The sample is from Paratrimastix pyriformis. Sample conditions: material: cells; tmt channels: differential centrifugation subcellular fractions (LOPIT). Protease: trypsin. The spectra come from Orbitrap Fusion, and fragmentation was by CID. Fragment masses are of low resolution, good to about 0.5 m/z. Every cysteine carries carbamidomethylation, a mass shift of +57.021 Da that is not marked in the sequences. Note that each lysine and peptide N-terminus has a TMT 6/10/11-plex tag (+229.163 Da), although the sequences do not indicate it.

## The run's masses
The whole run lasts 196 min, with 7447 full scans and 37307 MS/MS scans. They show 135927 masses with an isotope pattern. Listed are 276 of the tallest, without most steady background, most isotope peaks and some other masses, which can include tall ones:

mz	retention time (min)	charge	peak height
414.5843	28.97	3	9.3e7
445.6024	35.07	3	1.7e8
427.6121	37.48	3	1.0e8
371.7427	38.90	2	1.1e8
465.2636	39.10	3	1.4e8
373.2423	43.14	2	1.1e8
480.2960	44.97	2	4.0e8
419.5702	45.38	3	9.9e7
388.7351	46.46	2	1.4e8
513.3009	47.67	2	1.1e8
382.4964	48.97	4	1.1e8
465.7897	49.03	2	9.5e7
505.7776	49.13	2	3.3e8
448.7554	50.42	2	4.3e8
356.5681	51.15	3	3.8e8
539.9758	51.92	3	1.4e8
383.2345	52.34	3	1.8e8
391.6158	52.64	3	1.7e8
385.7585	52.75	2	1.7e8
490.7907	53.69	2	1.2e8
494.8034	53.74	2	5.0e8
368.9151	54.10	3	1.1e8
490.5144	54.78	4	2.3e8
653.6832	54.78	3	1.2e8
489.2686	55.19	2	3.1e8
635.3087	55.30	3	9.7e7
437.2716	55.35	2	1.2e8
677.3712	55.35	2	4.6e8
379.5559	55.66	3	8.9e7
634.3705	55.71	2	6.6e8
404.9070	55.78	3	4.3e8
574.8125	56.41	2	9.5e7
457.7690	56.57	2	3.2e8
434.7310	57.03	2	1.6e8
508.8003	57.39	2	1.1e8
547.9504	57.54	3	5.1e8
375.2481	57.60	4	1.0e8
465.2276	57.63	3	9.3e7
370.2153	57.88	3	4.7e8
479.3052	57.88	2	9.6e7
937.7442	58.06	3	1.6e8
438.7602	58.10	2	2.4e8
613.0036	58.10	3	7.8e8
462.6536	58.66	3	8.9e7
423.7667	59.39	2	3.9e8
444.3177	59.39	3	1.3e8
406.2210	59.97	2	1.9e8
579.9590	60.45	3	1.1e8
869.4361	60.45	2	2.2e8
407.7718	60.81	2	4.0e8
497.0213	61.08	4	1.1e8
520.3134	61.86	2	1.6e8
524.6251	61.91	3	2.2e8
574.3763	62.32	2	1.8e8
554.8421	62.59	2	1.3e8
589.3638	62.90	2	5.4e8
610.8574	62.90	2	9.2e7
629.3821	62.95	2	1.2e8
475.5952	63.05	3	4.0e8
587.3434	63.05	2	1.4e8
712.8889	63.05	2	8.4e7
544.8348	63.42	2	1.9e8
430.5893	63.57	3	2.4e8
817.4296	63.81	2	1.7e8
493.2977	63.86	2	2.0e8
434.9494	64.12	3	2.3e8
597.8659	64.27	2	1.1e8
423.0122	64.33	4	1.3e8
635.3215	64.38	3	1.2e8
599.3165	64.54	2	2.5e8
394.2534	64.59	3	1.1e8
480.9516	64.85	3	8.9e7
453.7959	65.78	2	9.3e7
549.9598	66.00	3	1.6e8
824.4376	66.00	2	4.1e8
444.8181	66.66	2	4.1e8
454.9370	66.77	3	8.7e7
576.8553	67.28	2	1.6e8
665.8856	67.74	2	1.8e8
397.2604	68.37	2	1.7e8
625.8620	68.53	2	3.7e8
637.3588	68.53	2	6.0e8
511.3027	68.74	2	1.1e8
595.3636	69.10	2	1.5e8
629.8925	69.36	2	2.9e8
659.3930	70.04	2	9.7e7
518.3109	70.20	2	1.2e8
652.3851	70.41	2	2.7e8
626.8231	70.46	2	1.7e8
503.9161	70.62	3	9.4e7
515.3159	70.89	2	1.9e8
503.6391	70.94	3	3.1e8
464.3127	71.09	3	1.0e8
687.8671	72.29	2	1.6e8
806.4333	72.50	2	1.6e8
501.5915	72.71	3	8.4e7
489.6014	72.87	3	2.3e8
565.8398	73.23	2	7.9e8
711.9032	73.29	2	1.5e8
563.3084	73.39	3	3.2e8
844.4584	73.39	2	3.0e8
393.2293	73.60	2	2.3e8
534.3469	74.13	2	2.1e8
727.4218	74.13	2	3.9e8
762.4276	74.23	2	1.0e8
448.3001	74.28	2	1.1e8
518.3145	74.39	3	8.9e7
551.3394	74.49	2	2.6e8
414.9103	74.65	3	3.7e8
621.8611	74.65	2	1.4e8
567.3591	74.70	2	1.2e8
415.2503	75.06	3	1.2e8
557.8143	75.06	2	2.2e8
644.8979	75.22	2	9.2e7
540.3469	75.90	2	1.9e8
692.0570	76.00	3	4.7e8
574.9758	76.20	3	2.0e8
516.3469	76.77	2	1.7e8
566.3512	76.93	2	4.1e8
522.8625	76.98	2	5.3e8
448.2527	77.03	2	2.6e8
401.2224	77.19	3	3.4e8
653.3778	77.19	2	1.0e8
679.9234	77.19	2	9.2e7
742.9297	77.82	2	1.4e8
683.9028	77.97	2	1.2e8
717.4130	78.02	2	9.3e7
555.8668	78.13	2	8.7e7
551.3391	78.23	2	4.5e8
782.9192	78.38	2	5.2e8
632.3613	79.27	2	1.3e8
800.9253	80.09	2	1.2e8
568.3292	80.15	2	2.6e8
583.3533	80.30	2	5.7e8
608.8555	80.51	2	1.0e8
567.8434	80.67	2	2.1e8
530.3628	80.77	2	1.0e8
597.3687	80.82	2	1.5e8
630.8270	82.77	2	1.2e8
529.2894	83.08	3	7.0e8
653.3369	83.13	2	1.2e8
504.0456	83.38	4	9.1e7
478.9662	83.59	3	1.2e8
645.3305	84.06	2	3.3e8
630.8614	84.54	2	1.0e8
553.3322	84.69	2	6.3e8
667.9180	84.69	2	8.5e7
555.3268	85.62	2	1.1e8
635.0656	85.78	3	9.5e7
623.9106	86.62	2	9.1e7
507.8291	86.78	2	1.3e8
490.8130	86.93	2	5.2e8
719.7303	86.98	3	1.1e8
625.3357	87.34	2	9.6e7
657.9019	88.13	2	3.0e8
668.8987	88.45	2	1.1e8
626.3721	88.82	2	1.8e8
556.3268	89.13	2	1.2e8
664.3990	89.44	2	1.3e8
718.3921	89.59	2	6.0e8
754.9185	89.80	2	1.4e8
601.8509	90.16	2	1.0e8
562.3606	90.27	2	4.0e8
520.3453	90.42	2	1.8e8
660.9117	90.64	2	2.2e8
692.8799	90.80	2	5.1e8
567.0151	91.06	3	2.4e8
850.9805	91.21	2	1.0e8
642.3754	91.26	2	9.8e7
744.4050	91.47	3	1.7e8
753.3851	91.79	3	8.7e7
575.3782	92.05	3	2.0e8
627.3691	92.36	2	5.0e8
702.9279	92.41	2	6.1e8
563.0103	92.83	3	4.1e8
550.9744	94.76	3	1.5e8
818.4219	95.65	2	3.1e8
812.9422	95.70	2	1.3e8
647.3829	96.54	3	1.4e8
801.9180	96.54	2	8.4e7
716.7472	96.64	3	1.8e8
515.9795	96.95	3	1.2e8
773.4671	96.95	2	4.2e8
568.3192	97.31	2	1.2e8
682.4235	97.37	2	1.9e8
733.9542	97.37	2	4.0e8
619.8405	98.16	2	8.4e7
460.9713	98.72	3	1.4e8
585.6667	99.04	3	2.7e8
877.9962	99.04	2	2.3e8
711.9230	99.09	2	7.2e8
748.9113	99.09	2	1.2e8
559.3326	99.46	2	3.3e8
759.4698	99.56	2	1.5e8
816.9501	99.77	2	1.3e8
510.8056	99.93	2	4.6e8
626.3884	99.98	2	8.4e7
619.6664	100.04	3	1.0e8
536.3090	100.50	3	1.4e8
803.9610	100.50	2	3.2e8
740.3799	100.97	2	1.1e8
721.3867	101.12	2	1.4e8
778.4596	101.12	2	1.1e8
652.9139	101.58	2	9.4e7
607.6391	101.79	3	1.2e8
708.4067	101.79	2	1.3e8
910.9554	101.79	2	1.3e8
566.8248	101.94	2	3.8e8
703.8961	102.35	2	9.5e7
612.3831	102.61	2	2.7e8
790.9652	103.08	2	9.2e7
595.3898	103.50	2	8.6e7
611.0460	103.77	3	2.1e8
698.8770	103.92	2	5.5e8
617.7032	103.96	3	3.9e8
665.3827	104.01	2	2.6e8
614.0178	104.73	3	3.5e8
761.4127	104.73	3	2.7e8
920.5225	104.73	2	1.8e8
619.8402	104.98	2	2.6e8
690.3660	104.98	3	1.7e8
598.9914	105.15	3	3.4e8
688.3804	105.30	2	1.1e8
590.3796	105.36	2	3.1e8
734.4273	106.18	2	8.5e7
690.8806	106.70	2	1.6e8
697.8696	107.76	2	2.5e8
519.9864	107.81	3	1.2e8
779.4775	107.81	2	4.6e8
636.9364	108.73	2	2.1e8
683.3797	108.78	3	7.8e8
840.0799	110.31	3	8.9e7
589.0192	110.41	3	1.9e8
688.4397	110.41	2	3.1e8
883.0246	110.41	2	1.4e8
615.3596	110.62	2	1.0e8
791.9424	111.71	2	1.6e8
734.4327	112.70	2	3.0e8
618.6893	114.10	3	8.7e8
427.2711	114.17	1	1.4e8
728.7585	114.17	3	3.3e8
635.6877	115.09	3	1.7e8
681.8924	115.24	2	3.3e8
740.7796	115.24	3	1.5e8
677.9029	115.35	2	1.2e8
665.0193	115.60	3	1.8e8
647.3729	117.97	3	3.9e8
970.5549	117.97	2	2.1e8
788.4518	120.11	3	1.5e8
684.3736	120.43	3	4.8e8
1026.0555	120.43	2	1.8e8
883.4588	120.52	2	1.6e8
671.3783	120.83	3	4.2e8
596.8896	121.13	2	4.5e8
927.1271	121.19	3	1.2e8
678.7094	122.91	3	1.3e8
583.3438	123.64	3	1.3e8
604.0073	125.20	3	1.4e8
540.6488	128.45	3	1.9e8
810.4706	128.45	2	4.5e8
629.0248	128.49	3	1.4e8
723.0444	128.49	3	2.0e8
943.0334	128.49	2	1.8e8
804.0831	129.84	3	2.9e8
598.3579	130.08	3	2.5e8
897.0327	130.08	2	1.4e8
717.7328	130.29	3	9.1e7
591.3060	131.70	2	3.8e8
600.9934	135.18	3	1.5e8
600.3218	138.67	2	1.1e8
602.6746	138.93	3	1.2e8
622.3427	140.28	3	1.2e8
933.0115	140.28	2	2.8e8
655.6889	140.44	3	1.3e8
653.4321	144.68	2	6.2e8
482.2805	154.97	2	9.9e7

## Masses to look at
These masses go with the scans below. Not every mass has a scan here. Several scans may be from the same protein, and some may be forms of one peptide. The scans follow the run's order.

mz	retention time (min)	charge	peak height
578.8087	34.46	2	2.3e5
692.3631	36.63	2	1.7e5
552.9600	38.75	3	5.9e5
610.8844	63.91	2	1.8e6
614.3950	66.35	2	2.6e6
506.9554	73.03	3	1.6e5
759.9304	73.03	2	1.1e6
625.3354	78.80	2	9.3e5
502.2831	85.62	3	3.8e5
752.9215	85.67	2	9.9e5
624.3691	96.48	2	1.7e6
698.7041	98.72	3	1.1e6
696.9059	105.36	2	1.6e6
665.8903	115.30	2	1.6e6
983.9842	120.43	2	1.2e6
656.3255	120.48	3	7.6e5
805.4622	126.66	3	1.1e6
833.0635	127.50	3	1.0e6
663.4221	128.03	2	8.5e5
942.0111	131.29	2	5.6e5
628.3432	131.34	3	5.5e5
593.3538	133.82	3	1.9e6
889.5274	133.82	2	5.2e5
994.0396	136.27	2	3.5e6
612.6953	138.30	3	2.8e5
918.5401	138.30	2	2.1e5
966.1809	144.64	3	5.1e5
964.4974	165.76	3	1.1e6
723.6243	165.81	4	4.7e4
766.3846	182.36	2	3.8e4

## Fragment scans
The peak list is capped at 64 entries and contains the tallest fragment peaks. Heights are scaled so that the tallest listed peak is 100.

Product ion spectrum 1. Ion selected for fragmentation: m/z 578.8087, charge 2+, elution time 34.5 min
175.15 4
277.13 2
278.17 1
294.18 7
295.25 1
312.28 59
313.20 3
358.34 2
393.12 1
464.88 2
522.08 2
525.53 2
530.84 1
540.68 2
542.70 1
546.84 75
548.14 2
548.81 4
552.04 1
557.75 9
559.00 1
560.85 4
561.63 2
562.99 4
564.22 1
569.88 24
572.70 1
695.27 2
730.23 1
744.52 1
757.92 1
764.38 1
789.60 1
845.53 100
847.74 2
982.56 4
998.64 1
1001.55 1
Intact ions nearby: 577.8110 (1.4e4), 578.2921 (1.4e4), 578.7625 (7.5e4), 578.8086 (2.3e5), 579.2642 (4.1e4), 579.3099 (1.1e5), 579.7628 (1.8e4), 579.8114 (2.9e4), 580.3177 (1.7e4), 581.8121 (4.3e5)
Candidates:
1) QQMIDHR: moderate, 70%
Peaks accounted for: 175.15 -> y1, 294.18 -> y2-H2O, 312.28 -> y2, 569.88 -> precursor-H2O²⁺, 845.53 -> b5, 982.56 -> b6

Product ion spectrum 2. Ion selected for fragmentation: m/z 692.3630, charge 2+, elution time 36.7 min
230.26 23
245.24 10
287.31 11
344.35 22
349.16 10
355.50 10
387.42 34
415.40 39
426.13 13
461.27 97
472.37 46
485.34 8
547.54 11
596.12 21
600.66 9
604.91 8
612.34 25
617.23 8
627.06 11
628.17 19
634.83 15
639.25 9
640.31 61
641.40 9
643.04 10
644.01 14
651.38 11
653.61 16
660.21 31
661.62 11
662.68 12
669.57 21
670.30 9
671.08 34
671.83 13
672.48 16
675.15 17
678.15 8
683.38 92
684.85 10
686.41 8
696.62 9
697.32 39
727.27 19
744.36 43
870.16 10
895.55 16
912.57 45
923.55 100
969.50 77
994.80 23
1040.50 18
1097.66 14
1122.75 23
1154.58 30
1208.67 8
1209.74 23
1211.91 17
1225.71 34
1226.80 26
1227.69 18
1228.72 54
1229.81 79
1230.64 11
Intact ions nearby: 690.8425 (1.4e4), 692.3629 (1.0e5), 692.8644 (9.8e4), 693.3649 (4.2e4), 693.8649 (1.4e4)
Candidates:
1) GGAGPAGPEAQSR: very strong, 99%
Peaks accounted for: 245.24 -> y2-NH3, 287.31 -> b1, 344.35 -> b2, 387.42 -> a3, 415.40 -> b3, 461.27 -> y4, 472.37 -> b4, 485.34 -> y10²⁺, 640.31 -> b6, 641.40 -> b6+i, 683.38 -> precursor-H2O²⁺, 697.32 -> b7, 744.36 -> y7, 895.55 -> y9-NH3 or a9, 912.57 -> y9, 923.55 -> b9, 969.50 -> y10, 994.80 -> b10, 1040.50 -> y11, 1097.66 -> y12, 1122.75 -> b11, 1209.74 -> b12

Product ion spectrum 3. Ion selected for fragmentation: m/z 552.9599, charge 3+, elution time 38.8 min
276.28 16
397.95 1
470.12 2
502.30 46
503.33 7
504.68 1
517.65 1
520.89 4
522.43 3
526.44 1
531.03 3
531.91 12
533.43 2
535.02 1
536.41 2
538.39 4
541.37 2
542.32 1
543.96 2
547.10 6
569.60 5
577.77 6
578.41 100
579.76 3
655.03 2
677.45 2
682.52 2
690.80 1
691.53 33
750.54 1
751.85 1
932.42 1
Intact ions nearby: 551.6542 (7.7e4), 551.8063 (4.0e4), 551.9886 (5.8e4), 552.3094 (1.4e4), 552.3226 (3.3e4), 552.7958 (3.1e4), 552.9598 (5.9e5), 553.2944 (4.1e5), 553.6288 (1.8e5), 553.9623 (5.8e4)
Candidates:
1) FRPTAHTDPETR: weak, 60%
Peaks accounted for: 276.28 -> y2, 502.30 -> y4, 503.33 -> y4+i, 520.89 -> b7²⁺, 533.43 -> b2, 547.10 -> precursor-H2O³⁺, 569.60 -> b8-H2O²⁺, 578.41 -> b8²⁺, 691.53 -> b10²⁺

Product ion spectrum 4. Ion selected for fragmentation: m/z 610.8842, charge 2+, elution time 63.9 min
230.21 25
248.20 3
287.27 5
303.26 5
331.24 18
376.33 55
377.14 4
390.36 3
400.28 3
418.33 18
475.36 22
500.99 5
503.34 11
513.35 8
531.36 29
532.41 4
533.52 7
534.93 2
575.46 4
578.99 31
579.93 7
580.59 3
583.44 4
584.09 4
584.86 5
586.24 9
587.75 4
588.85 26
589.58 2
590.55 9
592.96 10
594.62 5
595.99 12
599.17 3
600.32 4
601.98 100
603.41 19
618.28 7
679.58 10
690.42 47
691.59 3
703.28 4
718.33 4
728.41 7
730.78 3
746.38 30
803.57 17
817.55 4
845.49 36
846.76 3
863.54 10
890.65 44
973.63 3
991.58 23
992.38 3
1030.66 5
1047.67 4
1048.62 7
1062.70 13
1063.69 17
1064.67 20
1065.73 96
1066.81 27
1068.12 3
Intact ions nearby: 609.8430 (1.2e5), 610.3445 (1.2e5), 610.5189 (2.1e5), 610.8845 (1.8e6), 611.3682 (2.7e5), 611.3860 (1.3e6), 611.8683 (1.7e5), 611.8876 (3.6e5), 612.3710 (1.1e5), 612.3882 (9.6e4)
Candidates:
1) TSLSQVK: very strong, 99%
Peaks accounted for: 303.26 -> a1, 331.24 -> b1, 376.33 -> y1, 377.14 -> y1+i, 390.36 -> a2, 400.28 -> b2-H2O, 418.33 -> b2, 475.36 -> y2, 503.34 -> a3, 513.35 -> b3-H2O, 531.36 -> b3, 532.41 -> b3+i, 600.32 -> b4-H2O, 601.98 -> precursor-H2O²⁺, 603.41 -> y3, 618.28 -> b4, 690.42 -> y4, 691.59 -> y4+i, 728.41 -> b5-H2O, 746.38 -> b5, 803.57 -> y5, 817.55 -> a6, 845.49 -> b6, 890.65 -> y6

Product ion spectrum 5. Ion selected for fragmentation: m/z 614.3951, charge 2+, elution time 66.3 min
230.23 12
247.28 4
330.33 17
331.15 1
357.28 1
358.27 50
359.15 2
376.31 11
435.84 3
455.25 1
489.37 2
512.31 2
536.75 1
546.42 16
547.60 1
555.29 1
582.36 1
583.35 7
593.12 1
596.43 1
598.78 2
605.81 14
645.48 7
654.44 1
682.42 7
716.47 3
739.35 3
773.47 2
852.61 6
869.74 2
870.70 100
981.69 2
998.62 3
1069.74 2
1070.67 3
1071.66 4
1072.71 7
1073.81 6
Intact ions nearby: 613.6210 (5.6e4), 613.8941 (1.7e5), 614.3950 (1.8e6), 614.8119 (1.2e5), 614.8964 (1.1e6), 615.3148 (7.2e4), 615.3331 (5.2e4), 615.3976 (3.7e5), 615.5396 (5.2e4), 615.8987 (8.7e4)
Candidates:
1) QPGAVGIK: very strong, 99%
Peaks accounted for: 330.33 -> a1, 358.27 -> b1, 359.15 -> b1+i, 376.31 -> y1, 435.84 -> y7²⁺, 489.37 -> y2, 512.31 -> b3, 546.42 -> y3, 547.60 -> y3+i, 583.35 -> b4, 645.48 -> y4, 682.42 -> b5, 716.47 -> y5, 739.35 -> b6, 773.47 -> y6, 870.70 -> y7

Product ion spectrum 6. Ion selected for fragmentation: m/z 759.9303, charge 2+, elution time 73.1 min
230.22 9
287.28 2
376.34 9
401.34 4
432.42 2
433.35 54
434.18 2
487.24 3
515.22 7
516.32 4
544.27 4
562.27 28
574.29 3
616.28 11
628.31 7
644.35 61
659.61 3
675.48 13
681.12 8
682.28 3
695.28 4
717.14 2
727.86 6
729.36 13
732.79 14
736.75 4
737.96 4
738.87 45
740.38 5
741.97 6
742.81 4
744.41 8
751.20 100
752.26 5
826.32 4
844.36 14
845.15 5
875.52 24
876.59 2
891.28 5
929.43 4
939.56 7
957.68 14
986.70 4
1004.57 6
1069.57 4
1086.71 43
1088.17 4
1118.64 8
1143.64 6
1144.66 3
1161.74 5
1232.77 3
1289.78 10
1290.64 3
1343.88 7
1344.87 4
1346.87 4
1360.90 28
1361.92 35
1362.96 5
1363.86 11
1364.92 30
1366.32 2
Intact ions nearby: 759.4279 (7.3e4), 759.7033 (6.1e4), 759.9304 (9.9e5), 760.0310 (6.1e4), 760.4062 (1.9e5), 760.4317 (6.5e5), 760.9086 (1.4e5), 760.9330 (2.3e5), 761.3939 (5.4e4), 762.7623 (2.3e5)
Candidates:
1) GNNEISIEGK: very strong, 99%
Peaks accounted for: 287.28 -> b1, 376.34 -> y1, 401.34 -> b2, 433.35 -> y2, 434.18 -> y2+i, 487.24 -> a3, 515.22 -> b3, 544.27 -> y3-H2O, 562.27 -> y3, 616.28 -> a4, 644.35 -> b4, 675.48 -> y4, 729.36 -> a5, 740.38 -> b5-NH3, 744.41 -> y5-H2O, 751.20 -> precursor-H2O²⁺, 826.32 -> b6-H2O, 844.36 -> b6, 875.52 -> y6, 876.59 -> y6+i, 939.56 -> b7-H2O, 957.68 -> b7, 986.70 -> y7-H2O, 1004.57 -> y7, 1069.57 -> b8-NH3, 1086.71 -> b8, 1118.64 -> y8, 1143.64 -> b9, 1144.66 -> b9+i, 1232.77 -> y9

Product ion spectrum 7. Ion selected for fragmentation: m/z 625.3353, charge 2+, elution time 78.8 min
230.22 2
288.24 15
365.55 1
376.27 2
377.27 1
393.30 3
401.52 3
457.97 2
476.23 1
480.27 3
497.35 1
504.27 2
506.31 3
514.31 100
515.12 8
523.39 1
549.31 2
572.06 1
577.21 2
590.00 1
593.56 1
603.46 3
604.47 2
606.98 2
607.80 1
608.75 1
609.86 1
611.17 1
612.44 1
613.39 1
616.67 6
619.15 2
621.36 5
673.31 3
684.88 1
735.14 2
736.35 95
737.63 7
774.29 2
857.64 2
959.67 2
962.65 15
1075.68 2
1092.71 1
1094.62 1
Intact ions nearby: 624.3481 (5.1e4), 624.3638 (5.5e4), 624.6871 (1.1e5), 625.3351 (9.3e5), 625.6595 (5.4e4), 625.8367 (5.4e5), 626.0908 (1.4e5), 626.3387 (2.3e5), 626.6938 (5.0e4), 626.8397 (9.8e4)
Candidates:
1) YIDDPEIR: very strong, 99%
Peaks accounted for: 288.24 -> y2, 393.30 -> b1, 506.31 -> b2, 514.31 -> y4, 515.12 -> y4+i, 603.46 -> b3-H2O, 621.36 -> b3, 736.35 -> b4, 962.65 -> b6, 1075.68 -> b7

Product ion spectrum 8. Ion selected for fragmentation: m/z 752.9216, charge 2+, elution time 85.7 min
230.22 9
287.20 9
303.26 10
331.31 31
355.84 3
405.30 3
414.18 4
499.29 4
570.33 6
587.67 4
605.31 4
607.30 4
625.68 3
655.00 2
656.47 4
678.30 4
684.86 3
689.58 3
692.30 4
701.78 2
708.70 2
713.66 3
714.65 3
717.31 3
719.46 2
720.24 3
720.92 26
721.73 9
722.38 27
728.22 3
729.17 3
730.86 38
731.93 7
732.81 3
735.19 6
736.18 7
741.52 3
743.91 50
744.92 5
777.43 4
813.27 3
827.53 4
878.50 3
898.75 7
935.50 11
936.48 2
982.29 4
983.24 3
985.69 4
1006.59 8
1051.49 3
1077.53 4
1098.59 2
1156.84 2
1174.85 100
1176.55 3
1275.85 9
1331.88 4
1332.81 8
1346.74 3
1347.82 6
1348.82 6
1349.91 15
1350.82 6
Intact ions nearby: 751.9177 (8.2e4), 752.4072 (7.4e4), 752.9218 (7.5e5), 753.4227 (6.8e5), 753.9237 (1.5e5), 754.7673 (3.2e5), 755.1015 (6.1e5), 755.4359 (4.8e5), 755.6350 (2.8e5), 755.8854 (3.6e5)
Candidates:
1) TPAAGTVASMTLR: very strong, 99%
Peaks accounted for: 303.26 -> a1, 331.31 -> b1, 499.29 -> b3, 570.33 -> b4, 607.30 -> y5, 678.30 -> y6, 743.91 -> precursor-H2O²⁺, 777.43 -> y7, 827.53 -> b7, 878.50 -> y8, 898.75 -> b8, 935.50 -> y9, 936.48 -> y9+i, 985.69 -> b9, 1006.59 -> y10, 1077.53 -> y11, 1098.59 -> b10-H2O, 1174.85 -> y12

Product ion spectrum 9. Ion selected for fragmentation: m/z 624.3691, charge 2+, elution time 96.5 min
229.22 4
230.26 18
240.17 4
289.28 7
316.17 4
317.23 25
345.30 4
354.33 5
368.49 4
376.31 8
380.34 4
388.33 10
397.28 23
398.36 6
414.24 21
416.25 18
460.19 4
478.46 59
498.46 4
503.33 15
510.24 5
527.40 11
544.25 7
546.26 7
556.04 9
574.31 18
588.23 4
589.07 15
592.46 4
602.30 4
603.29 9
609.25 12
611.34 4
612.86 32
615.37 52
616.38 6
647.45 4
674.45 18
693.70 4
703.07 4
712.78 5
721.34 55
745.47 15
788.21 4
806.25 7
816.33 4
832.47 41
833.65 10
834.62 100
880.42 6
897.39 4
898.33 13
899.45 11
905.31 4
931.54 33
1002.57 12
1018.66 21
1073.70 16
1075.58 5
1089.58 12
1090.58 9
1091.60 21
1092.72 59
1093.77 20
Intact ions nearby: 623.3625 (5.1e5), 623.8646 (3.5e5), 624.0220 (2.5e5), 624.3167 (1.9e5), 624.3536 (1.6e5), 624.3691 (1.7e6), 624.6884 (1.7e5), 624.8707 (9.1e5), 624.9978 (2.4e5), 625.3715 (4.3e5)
Candidates:
1) SVSAFLPAAR: very strong, 99%
Peaks accounted for: 229.22 -> y2-NH3, 289.28 -> a1, 317.23 -> y3 or b1, 388.33 -> a2, 397.28 -> y4-NH3, 414.24 -> y4, 416.25 -> b2, 503.33 -> b3, 510.24 -> y5-NH3, 527.40 -> y5, 546.26 -> a4, 574.31 -> b4, 615.37 -> precursor-H2O²⁺, 674.45 -> y6, 721.34 -> b5, 745.47 -> y7, 832.47 -> y8, 833.65 -> y8+i, 834.62 -> b6, 931.54 -> y9, 1002.57 -> b8, 1073.70 -> b9

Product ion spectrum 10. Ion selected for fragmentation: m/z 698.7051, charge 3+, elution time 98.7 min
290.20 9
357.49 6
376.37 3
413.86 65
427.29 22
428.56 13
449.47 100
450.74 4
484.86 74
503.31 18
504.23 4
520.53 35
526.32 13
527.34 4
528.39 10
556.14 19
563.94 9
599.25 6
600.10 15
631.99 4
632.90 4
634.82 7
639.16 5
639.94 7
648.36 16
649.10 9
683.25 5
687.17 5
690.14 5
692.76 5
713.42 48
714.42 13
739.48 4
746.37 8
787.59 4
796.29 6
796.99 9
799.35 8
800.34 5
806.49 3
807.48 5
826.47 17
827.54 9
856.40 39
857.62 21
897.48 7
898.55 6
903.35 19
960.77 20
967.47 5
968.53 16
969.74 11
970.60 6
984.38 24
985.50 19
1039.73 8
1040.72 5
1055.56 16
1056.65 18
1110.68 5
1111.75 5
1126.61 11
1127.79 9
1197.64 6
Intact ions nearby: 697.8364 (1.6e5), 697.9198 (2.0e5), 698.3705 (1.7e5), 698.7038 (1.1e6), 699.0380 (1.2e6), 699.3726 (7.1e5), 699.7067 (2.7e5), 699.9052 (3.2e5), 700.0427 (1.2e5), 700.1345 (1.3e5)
Candidates:
1) SADPLIAAAAQGCLVHDR: very strong, 99%
Peaks accounted for: 290.20 -> y2, 413.86 -> b6²⁺, 427.29 -> y3, 449.47 -> b7²⁺, 484.86 -> b8²⁺, 503.31 -> b3, 504.23 -> b3+i, 520.53 -> b9²⁺, 526.32 -> y4, 527.34 -> y4+i, 528.39 -> y9²⁺, 556.14 -> b10²⁺, 563.94 -> y10²⁺, 599.25 -> y11²⁺, 634.82 -> y12²⁺, 648.36 -> b12²⁺, 713.42 -> b5, 714.42 -> b5+i, 799.35 -> y6, 800.34 -> y6+i, 826.47 -> b6, 827.54 -> b6+i, 856.40 -> y7, 897.48 -> b7, 903.35 -> b16²⁺, 960.77 -> b17²⁺, 967.47 -> y8-NH3, 968.53 -> b8, 984.38 -> y8, 1039.73 -> b9, 1040.72 -> b9+i, 1055.56 -> y9, 1110.68 -> b10, 1126.61 -> y10, 1127.79 -> y10+i, 1197.64 -> y11

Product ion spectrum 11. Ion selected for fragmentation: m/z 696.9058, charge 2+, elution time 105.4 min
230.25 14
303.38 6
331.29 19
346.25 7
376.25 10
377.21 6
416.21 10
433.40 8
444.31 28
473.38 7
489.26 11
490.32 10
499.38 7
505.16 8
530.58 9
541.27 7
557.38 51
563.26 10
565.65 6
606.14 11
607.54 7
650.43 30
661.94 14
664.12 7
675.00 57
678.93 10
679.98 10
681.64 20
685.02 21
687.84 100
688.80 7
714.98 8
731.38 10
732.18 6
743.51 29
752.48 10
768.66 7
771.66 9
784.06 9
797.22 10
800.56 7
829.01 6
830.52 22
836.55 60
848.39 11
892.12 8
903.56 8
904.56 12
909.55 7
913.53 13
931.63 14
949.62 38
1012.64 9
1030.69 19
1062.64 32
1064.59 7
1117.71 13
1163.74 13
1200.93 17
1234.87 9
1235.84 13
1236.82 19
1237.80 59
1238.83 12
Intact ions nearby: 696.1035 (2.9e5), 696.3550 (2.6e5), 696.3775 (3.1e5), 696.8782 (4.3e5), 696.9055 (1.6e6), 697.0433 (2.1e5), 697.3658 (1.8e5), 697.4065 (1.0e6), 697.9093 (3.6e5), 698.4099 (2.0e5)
Candidates:
1) TLLWSTVSTR: very strong, 99%
Peaks accounted for: 303.38 -> a1, 331.29 -> b1, 346.25 -> y3-NH3, 444.31 -> b2 or y4-H2O, 557.38 -> b3, 563.26 -> y5, 650.43 -> y6, 687.84 -> precursor-H2O²⁺, 743.51 -> b4, 830.52 -> b5, 836.55 -> y7, 913.53 -> b6-H2O, 931.63 -> b6, 949.62 -> y8, 1012.64 -> b7-H2O, 1030.69 -> b7, 1062.64 -> y9, 1117.71 -> b8

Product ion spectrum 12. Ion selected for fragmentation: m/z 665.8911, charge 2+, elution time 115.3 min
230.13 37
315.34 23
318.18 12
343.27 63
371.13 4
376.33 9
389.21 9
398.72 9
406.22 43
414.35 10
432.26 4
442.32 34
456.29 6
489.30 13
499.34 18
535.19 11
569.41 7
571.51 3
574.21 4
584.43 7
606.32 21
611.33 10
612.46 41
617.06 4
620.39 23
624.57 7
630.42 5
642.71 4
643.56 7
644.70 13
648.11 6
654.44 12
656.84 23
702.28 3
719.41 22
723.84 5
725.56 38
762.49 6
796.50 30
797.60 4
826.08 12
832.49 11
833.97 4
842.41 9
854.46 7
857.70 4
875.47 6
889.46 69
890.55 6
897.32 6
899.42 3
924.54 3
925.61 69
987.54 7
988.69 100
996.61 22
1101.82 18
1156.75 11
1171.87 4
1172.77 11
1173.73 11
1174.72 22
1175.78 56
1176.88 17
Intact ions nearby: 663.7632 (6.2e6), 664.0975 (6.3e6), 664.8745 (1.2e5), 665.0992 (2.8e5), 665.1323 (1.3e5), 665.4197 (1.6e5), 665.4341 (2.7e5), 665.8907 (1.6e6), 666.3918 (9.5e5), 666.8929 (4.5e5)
Candidates:
1) LVGLLAEACR: very strong, 99%
Peaks accounted for: 315.34 -> a1, 318.18 -> y2-NH3, 343.27 -> b1, 389.21 -> y3-NH3, 406.22 -> y3, 414.35 -> a2, 442.32 -> b2, 499.34 -> b3, 535.19 -> y4, 584.43 -> a4, 606.32 -> y5, 612.46 -> b4, 656.84 -> precursor-H2O²⁺, 702.28 -> y6-NH3, 719.41 -> y6, 725.56 -> b5, 796.50 -> b6, 797.60 -> b6+i, 832.49 -> y7, 889.46 -> y8, 890.55 -> y8+i, 925.61 -> b7, 988.69 -> y9, 996.61 -> b8, 1156.75 -> b9

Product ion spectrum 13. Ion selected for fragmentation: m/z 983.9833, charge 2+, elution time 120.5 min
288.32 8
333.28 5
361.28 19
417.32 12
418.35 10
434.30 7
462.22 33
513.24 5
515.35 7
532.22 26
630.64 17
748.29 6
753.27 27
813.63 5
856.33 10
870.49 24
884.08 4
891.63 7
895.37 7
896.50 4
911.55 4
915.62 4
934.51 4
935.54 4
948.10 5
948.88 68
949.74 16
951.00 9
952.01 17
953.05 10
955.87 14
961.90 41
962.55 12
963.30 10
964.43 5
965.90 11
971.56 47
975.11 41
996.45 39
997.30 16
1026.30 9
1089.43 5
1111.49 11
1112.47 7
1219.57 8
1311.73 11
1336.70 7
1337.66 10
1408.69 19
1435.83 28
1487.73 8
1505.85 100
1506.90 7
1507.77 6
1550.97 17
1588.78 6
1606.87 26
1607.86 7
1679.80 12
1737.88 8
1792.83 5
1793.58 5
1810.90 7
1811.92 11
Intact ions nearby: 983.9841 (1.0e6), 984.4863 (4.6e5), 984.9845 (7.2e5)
Candidates:
1) MTPPSIDTFTDDEIR: very strong, 99%
Peaks accounted for: 288.32 -> y2, 333.28 -> a1, 361.28 -> b1, 417.32 -> y3, 434.30 -> a2, 462.22 -> b2, 515.35 -> y4-NH3, 532.22 -> y4, 748.29 -> y6, 753.27 -> y13²⁺, 856.33 -> b6, 895.37 -> y7, 896.50 -> y7+i, 971.56 -> b7, 975.11 -> precursor-H2O²⁺, 996.45 -> y8, 997.30 -> y8+i, 1111.49 -> y9, 1112.47 -> y9+i, 1219.57 -> b9, 1311.73 -> y11, 1408.69 -> y12, 1435.83 -> b11, 1487.73 -> y13-H2O, 1505.85 -> y13, 1506.90 -> y13+i, 1550.97 -> b12, 1588.78 -> y14-H2O, 1606.87 -> y14, 1607.86 -> y14+i, 1679.80 -> b13, 1792.83 -> b14

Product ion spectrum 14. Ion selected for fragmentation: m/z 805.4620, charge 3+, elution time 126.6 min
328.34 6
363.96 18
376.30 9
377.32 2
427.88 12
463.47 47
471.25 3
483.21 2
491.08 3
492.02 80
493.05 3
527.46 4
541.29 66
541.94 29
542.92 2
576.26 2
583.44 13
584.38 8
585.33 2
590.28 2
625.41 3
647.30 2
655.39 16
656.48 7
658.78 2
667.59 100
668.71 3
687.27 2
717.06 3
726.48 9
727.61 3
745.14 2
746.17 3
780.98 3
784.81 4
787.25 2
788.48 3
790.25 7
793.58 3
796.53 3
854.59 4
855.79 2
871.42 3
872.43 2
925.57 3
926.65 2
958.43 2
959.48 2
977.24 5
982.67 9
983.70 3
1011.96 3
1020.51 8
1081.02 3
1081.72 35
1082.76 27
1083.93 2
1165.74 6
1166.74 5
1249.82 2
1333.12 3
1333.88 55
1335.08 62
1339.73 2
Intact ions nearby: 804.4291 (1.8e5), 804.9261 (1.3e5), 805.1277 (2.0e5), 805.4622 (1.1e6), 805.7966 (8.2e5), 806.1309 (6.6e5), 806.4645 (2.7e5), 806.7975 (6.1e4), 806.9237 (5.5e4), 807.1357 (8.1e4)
Candidates:
1) VAALAAQAGVPAPEYEALSK: very strong, 99%
Peaks accounted for: 363.96 -> b6²⁺, 376.30 -> y1, 377.32 -> y1+i, 427.88 -> b7²⁺, 463.47 -> y2, 471.25 -> b3, 492.02 -> b9²⁺, 541.29 -> b10²⁺, 583.44 -> y8²⁺, 625.41 -> b12²⁺, 655.39 -> b5, 656.48 -> b5+i, 667.59 -> y10²⁺, 717.06 -> y11²⁺, 726.48 -> b6, 727.61 -> b6+i, 780.98 -> y13²⁺, 854.59 -> b7, 925.57 -> b8, 926.65 -> b8+i, 982.67 -> b9, 983.70 -> b9+i, 1081.72 -> b10, 1082.76 -> b10+i, 1165.74 -> y8, 1166.74 -> y8+i, 1249.82 -> b12, 1333.88 -> y10

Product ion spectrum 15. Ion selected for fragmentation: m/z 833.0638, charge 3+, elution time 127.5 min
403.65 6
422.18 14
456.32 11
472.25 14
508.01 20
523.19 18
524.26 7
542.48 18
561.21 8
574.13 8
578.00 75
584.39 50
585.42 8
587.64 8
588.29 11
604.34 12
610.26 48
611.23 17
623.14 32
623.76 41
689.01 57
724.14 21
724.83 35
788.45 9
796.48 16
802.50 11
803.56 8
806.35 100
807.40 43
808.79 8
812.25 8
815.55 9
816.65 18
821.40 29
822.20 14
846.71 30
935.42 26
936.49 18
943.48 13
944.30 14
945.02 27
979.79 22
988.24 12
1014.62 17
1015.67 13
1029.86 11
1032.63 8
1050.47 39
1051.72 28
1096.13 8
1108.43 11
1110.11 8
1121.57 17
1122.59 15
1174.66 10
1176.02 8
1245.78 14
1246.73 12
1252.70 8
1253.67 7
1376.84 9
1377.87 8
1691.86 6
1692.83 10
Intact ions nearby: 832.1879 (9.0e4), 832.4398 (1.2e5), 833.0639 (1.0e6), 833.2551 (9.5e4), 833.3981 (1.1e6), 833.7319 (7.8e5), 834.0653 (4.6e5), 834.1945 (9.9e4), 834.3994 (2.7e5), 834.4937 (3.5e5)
Candidates:
1) LLQPDFACAMADEPVSTCSR: very strong, 99%
Peaks accounted for: 403.65 -> y7²⁺, 422.18 -> y3, 456.32 -> b2, 472.25 -> b6²⁺, 508.01 -> b7²⁺, 523.19 -> y4, 524.26 -> y4+i, 561.21 -> y10²⁺, 584.39 -> b3, 585.42 -> b3+i, 610.26 -> y5, 611.23 -> y5+i, 689.01 -> b10²⁺, 724.83 -> b11²⁺, 788.45 -> y7-H2O, 796.48 -> b5, 806.35 -> y7, 807.40 -> y7+i, 846.71 -> b13²⁺, 935.42 -> y8, 936.49 -> y8+i, 943.48 -> b6, 988.24 -> b16²⁺, 1014.62 -> b7, 1015.67 -> b7+i, 1050.47 -> y9, 1121.57 -> y10, 1122.59 -> y10+i, 1174.66 -> b8, 1245.78 -> b9, 1246.73 -> b9+i, 1252.70 -> y11, 1253.67 -> y11+i, 1376.84 -> b10, 1377.87 -> b10+i, 1691.86 -> b13

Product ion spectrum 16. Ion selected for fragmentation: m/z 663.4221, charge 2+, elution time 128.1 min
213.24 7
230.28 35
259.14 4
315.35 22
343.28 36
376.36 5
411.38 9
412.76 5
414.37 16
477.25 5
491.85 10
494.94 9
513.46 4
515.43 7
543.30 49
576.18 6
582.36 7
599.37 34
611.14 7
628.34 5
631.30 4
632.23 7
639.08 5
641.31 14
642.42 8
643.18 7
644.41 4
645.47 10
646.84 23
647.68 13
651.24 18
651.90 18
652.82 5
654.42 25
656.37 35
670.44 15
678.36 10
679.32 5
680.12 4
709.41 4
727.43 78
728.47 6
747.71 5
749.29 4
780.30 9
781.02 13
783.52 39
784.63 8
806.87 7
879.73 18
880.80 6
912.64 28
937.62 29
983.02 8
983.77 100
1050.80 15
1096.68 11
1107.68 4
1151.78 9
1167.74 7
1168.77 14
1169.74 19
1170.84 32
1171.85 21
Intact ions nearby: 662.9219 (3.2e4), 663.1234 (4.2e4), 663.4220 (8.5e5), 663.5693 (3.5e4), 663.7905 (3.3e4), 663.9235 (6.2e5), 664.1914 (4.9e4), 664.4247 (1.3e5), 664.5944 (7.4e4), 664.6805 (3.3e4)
Candidates:
1) IAELAPLLTR: very strong, 99%
Peaks accounted for: 259.14 -> y2-NH3, 315.35 -> a1, 343.28 -> b1, 414.37 -> b2, 515.43 -> a3, 543.30 -> b3, 582.36 -> y5-NH3, 599.37 -> y5, 628.34 -> a4, 654.42 -> precursor-H2O²⁺, 656.37 -> b4, 670.44 -> y6, 709.41 -> b5-H2O, 727.43 -> b5, 728.47 -> b5+i, 783.52 -> y7, 784.63 -> y7+i, 912.64 -> y8, 937.62 -> b7, 983.77 -> y9, 1050.80 -> b8, 1151.78 -> b9

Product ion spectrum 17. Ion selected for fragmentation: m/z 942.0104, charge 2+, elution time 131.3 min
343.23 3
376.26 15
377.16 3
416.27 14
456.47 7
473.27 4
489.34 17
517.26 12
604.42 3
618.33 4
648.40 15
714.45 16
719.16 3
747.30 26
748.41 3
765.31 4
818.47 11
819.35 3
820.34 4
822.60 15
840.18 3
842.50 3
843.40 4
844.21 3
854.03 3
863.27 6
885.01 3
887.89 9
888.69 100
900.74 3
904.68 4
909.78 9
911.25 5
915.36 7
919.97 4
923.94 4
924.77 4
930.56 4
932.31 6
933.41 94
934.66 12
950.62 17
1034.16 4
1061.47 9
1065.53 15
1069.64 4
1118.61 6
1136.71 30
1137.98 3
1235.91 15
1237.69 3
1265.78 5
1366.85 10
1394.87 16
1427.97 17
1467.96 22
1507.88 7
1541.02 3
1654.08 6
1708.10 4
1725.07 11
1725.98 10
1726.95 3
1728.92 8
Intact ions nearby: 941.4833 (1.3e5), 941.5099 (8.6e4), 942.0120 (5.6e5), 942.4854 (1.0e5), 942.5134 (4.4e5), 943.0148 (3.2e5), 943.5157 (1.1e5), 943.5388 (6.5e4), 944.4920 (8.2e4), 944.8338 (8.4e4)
Candidates:
1) WTMVADQGFELK: very strong, 99%
Peaks accounted for: 376.26 -> y1, 377.16 -> y1+i, 416.27 -> b1, 489.34 -> y2 or a2, 517.26 -> b2, 648.40 -> b3, 747.30 -> b4, 765.31 -> y4, 818.47 -> b5, 819.35 -> b5+i, 822.60 -> y5, 915.36 -> b6-H2O, 950.62 -> y6, 1061.47 -> b7, 1065.53 -> y7, 1136.71 -> y8, 1235.91 -> y9, 1237.69 -> a9, 1265.78 -> b9, 1366.85 -> y10, 1394.87 -> b10, 1467.96 -> y11, 1507.88 -> b11

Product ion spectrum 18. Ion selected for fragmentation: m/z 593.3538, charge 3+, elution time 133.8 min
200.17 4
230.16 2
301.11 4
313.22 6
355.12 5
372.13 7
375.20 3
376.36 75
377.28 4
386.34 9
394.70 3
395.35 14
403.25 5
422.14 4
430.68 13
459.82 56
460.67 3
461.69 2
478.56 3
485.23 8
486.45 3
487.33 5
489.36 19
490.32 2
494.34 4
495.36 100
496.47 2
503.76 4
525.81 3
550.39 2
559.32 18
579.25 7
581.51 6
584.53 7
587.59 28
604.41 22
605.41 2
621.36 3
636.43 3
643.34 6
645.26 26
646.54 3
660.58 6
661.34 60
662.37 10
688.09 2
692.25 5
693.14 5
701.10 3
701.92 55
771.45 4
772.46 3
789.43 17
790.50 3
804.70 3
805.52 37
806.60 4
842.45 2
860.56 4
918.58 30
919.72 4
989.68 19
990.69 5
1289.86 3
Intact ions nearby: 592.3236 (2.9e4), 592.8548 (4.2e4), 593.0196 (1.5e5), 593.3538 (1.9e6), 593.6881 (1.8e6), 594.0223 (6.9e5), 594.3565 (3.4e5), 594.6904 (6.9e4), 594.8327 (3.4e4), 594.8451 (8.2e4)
Candidates:
1) YLDAILAQGDLK: very strong, 99%
Peaks accounted for: 376.36 -> y1, 377.28 -> y1+i, 395.35 -> y5²⁺, 430.68 -> y6²⁺, 459.82 -> b6²⁺, 487.33 -> y7²⁺, 489.36 -> y2, 490.32 -> y2+i, 495.36 -> b7²⁺, 559.32 -> b8²⁺, 587.59 -> precursor-H2O³⁺, 604.41 -> y3, 605.41 -> y3+i, 621.36 -> b3, 643.34 -> y4-H2O, 645.26 -> b10²⁺, 661.34 -> y4, 662.37 -> y4+i, 701.92 -> b11²⁺, 771.45 -> y5-H2O, 789.43 -> y5, 790.50 -> y5+i, 805.52 -> b5, 806.60 -> b5+i, 860.56 -> y6, 918.58 -> b6, 919.72 -> b6+i, 989.68 -> b7, 990.69 -> b7+i, 1289.86 -> b10

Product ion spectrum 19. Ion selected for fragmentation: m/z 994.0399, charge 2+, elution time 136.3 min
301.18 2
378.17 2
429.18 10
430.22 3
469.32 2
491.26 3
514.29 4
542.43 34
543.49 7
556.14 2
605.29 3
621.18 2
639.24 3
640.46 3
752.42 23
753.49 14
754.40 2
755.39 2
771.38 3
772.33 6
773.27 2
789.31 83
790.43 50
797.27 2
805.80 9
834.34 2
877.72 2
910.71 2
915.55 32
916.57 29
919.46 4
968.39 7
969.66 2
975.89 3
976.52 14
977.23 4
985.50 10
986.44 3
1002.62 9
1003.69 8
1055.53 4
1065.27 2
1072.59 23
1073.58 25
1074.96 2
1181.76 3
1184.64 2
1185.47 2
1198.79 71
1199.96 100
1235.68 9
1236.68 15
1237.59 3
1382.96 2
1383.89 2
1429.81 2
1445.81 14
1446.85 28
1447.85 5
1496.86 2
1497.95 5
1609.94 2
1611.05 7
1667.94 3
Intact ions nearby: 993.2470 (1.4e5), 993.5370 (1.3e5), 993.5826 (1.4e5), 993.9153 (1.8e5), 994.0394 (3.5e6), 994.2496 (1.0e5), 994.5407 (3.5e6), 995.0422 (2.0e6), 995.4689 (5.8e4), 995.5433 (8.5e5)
Candidates:
1) AQIPIYSPVPSNLGSTN: very strong, 99%
Peaks accounted for: 301.18 -> b1, 378.17 -> y4, 429.18 -> b2, 430.22 -> b2+i, 491.26 -> y5, 514.29 -> a3, 542.43 -> b3, 543.49 -> b3+i, 605.29 -> y6, 752.42 -> b5, 753.49 -> b5+i, 771.38 -> y8-H2O, 772.33 -> y8-NH3, 773.27 -> y8-NH3+i, 789.31 -> y8, 790.43 -> y8+i, 915.55 -> b6, 985.50 -> y10, 986.44 -> y10+i, 1002.62 -> b7, 1055.53 -> y11-NH3, 1072.59 -> y11, 1181.76 -> b9-NH3, 1198.79 -> b9, 1235.68 -> y12, 1445.81 -> y14, 1496.86 -> b12, 1609.94 -> b13

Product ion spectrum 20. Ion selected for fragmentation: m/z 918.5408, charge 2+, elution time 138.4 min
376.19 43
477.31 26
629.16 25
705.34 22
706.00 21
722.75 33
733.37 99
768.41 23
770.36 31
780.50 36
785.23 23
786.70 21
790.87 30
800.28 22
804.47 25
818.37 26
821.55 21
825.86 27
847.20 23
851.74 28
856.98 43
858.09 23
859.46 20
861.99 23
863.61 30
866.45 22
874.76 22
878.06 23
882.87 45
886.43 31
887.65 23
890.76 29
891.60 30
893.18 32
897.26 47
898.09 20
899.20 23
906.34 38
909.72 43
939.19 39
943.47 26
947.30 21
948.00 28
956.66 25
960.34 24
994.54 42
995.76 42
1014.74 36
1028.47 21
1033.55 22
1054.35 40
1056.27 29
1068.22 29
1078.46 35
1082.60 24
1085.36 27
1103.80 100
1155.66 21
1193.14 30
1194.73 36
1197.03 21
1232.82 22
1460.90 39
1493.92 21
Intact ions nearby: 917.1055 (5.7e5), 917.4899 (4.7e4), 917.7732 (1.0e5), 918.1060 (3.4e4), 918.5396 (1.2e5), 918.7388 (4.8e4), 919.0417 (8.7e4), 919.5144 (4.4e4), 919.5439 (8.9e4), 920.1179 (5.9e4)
Candidates:
1) LCTEPIISAFVK: very strong, 98%
Peaks accounted for: 376.19 -> y1, 705.34 -> a4, 733.37 -> b4, 780.50 -> y5, 909.72 -> precursor-H2O²⁺, 943.47 -> b6, 1103.80 -> y8, 1232.82 -> y9, 1460.90 -> b11, 1493.92 -> y11

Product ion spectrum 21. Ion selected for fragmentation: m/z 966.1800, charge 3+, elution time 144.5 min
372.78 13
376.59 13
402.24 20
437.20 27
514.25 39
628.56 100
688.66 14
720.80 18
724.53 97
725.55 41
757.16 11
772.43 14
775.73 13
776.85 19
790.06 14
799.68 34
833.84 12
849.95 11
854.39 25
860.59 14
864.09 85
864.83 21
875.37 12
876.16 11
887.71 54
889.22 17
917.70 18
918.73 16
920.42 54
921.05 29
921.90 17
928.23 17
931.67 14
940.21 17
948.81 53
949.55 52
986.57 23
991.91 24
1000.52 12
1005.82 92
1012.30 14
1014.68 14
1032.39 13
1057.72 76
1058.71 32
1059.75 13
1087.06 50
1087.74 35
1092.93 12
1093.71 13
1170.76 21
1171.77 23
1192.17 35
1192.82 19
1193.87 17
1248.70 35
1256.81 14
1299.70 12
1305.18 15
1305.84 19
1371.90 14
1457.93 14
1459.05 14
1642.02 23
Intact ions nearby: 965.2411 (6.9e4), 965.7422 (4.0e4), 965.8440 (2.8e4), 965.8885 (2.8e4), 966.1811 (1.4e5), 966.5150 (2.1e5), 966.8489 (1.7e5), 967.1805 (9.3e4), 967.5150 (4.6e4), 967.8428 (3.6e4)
Candidates:
1) GDARDEIPGDLASAELGLYPIPELR: very strong, 99%
Peaks accounted for: 372.78 -> b5²⁺, 402.24 -> b2, 514.25 -> y4, 628.56 -> b10²⁺, 724.53 -> y6, 725.55 -> y6+i, 799.68 -> b14²⁺, 864.09 -> b15²⁺, 887.71 -> y7, 920.42 -> b16²⁺, 940.21 -> b17-H2O²⁺, 948.81 -> b17²⁺, 986.57 -> b7, 1000.52 -> y8, 1005.82 -> b18²⁺, 1057.72 -> y9, 1058.71 -> y9+i, 1087.06 -> b19²⁺, 1170.76 -> y10, 1192.17 -> b21²⁺, 1299.70 -> y11, 1305.18 -> b23²⁺, 1457.93 -> y13, 1459.05 -> y13+i, 1642.02 -> y15

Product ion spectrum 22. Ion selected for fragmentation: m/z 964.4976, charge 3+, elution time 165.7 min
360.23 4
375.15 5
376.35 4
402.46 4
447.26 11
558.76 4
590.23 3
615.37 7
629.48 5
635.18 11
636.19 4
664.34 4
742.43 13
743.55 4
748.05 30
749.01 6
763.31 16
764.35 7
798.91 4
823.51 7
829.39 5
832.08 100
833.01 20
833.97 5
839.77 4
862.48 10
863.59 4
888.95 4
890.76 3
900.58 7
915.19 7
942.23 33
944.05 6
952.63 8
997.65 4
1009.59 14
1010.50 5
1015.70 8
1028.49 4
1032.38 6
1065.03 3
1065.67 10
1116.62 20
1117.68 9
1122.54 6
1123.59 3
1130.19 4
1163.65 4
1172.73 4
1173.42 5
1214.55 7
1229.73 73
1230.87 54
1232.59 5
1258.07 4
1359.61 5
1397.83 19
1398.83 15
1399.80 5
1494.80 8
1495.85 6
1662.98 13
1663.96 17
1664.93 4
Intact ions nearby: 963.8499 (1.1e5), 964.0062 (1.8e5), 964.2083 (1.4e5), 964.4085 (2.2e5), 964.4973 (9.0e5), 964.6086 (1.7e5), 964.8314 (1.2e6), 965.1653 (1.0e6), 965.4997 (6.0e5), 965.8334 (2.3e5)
Candidates:
1) GDLNISGDDIPAPFQLFVQSTSANR: very strong, 99%
Peaks accounted for: 360.23 -> y3, 447.26 -> y4, 629.48 -> b4, 635.18 -> y6, 636.19 -> y6+i, 742.43 -> b5, 743.55 -> b5+i, 748.05 -> y13²⁺ or b13²⁺, 763.31 -> y7, 764.35 -> y7+i, 829.39 -> b6, 832.08 -> y15²⁺, 862.48 -> y8, 863.59 -> y8+i, 942.23 -> b16²⁺, 1009.59 -> y9, 1010.50 -> y9+i, 1015.70 -> b17²⁺, 1032.38 -> y19²⁺, 1065.03 -> b18²⁺, 1116.62 -> b9, 1117.68 -> b9+i, 1122.54 -> y10, 1123.59 -> y10+i, 1163.65 -> b20-H2O²⁺, 1172.73 -> b20²⁺, 1229.73 -> b10, 1230.87 -> b10+i, 1232.59 -> y11-H2O, 1397.83 -> y12 or b12, 1494.80 -> y13 or b13, 1662.98 -> y15, 1663.96 -> y15+i

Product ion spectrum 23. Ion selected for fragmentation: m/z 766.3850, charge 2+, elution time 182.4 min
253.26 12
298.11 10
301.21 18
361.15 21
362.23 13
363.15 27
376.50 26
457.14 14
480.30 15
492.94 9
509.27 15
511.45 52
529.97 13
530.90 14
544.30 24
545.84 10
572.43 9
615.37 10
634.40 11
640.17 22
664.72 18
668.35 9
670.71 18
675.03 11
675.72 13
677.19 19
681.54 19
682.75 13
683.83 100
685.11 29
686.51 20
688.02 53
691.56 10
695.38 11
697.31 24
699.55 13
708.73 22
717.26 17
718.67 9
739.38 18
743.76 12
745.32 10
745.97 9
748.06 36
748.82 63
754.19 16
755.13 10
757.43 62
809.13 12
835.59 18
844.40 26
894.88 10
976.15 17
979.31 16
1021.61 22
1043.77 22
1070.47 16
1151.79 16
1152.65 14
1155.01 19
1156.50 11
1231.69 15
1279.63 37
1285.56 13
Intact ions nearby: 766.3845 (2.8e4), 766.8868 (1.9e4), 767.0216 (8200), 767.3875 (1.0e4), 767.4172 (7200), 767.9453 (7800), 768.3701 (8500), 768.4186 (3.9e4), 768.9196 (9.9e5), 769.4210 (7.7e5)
Candidates:
1) APLWFCFQSF: very strong, 99%
Peaks accounted for: 253.26 -> y2, 301.21 -> b1, 363.15 -> y3-H2O, 511.45 -> b3, 688.02 -> y5, 697.31 -> b4, 757.43 -> precursor-H2O²⁺, 844.40 -> b5, 1021.61 -> y7, 1231.69 -> y9, 1279.63 -> b8

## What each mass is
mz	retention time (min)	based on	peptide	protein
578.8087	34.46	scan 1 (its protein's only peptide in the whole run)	QQMIDHR (uncertain)	Uncharacterized protein (A0ABQ8UGS9), if the peptide is right (rests on one peptide)
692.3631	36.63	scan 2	GGAGPAGPEAQSR	Uncharacterized protein (A0ABQ8UW69)
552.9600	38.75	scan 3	FRPTAHTDPETR (uncertain)	Telomere length regulation protein conserved domain-containing protein (A0ABQ8UE57), if the peptide is right
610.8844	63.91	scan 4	TSLSQVK	Telomere length regulation protein conserved domain-containing protein (A0ABQ8UE57)
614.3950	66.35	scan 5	QPGAVGIK	F-box domain-containing protein (A0ABQ8UTY9)
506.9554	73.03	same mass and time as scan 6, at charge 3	GNNEISIEGK	Dipeptidyl peptidase 1 (A0ABQ8UV17)
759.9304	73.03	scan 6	GNNEISIEGK	Dipeptidyl peptidase 1 (A0ABQ8UV17)
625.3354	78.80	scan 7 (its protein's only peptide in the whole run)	YIDDPEIR	Uncharacterized protein (A0ABQ8UE56) (rests on one peptide)
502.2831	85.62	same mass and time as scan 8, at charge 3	TPAAGTVASMTLR	Telomere length regulation protein conserved domain-containing protein (A0ABQ8UE57)
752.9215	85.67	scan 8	TPAAGTVASMTLR	Telomere length regulation protein conserved domain-containing protein (A0ABQ8UE57)
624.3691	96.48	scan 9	SVSAFLPAAR	Telomere length regulation protein conserved domain-containing protein (A0ABQ8UE57)
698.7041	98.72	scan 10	SADPLIAAAAQGCLVHDR	Telomere length regulation protein conserved domain-containing protein (A0ABQ8UE57)
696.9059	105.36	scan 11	TLLWSTVSTR	Telomere length regulation protein conserved domain-containing protein (A0ABQ8UE57)
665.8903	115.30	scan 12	LVGLLAEACR	Telomere length regulation protein conserved domain-containing protein (A0ABQ8UE57)
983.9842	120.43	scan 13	MTPPSIDTFTDDEIR	Uncharacterized protein (A0ABQ8UUH3)
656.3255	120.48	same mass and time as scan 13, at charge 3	MTPPSIDTFTDDEIR	Uncharacterized protein (A0ABQ8UUH3)
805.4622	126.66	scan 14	VAALAAQAGVPAPEYEALSK	Uncharacterized protein (A0ABQ8UUH3)
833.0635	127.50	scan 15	LLQPDFACAMADEPVSTCSR	Queuine tRNA-ribosyltransferase accessory subunit 2 (A0ABQ8UHU0)
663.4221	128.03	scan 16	IAELAPLLTR	HECT-type E3 ubiquitin transferase (A0ABQ8UFD8)
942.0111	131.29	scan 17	WTMVADQGFELK	Dipeptidyl peptidase 1 (A0ABQ8UV17)
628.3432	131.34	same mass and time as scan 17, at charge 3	WTMVADQGFELK	Dipeptidyl peptidase 1 (A0ABQ8UV17)
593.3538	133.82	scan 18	YLDAILAQGDLK	Queuine tRNA-ribosyltransferase accessory subunit 2 (A0ABQ8UHU0)
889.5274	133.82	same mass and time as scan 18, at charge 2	YLDAILAQGDLK	Queuine tRNA-ribosyltransferase accessory subunit 2 (A0ABQ8UHU0)
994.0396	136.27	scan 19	AQIPIYSPVPSNLGSTN	Dipeptidyl peptidase 1 (A0ABQ8UV17)
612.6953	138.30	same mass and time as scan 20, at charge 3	LCTEPIISAFVK	HECT-type E3 ubiquitin transferase (A0ABQ8UFD8)
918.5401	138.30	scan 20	LCTEPIISAFVK	HECT-type E3 ubiquitin transferase (A0ABQ8UFD8)
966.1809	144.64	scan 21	GDARDEIPGDLASAELGLYPIPELR	Telomere length regulation protein conserved domain-containing protein (A0ABQ8UE57)
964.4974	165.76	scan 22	GDLNISGDDIPAPFQLFVQSTSANR	F-box domain-containing protein (A0ABQ8UTY9)
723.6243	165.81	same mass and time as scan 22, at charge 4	GDLNISGDDIPAPFQLFVQSTSANR	F-box domain-containing protein (A0ABQ8UTY9)
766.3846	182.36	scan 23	APLWFCFQSF	Uncharacterized protein (A0ABQ8UW69)

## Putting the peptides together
- Scans 2 and 23: 2 peptides of Uncharacterized protein (PAPYR_1468, A0ABQ8UW69). These scans cover residues 158-170 and 798-807 of its 929 residues.
- Scans 4, 8, 9, 10, 11, 12 and 21: 7 peptides of Telomere length regulation protein conserved domain-containing protein (PAPYR_6930, A0ABQ8UE57). These scans cover residues 473-479, 697-706, 1189-1213, 1603-1625, 1793-1802 and 2149-2166 of its 2213 residues. Scan 3 may belong here too.
- Scans 5 and 22: 2 peptides of F-box domain-containing protein (PAPYR_1575, A0ABQ8UTY9). These scans cover residues 71-95 and 277-284 of its 376 residues.
- Scans 6, 17 and 19: 3 peptides of Dipeptidyl peptidase 1 (PAPYR_160, A0ABQ8UV17). These scans cover residues 30-41, 409-418 and 476-492 of its 492 residues.
- Scans 13 and 14: 2 peptides of Uncharacterized protein (PAPYR_799, A0ABQ8UUH3). These scans cover residues 26-40 and 119-138 of its 740 residues.
- Scans 15 and 18: 2 peptides of Queuine tRNA-ribosyltransferase accessory subunit 2 (PAPYR_5317, A0ABQ8UHU0). These scans cover residues 132-151 and 164-175 of its 386 residues.
- Scans 16 and 20: 2 peptides of HECT-type E3 ubiquitin transferase (PAPYR_6390, A0ABQ8UFD8). These scans cover residues 1280-1291 and 1718-1727 of its 3384 residues.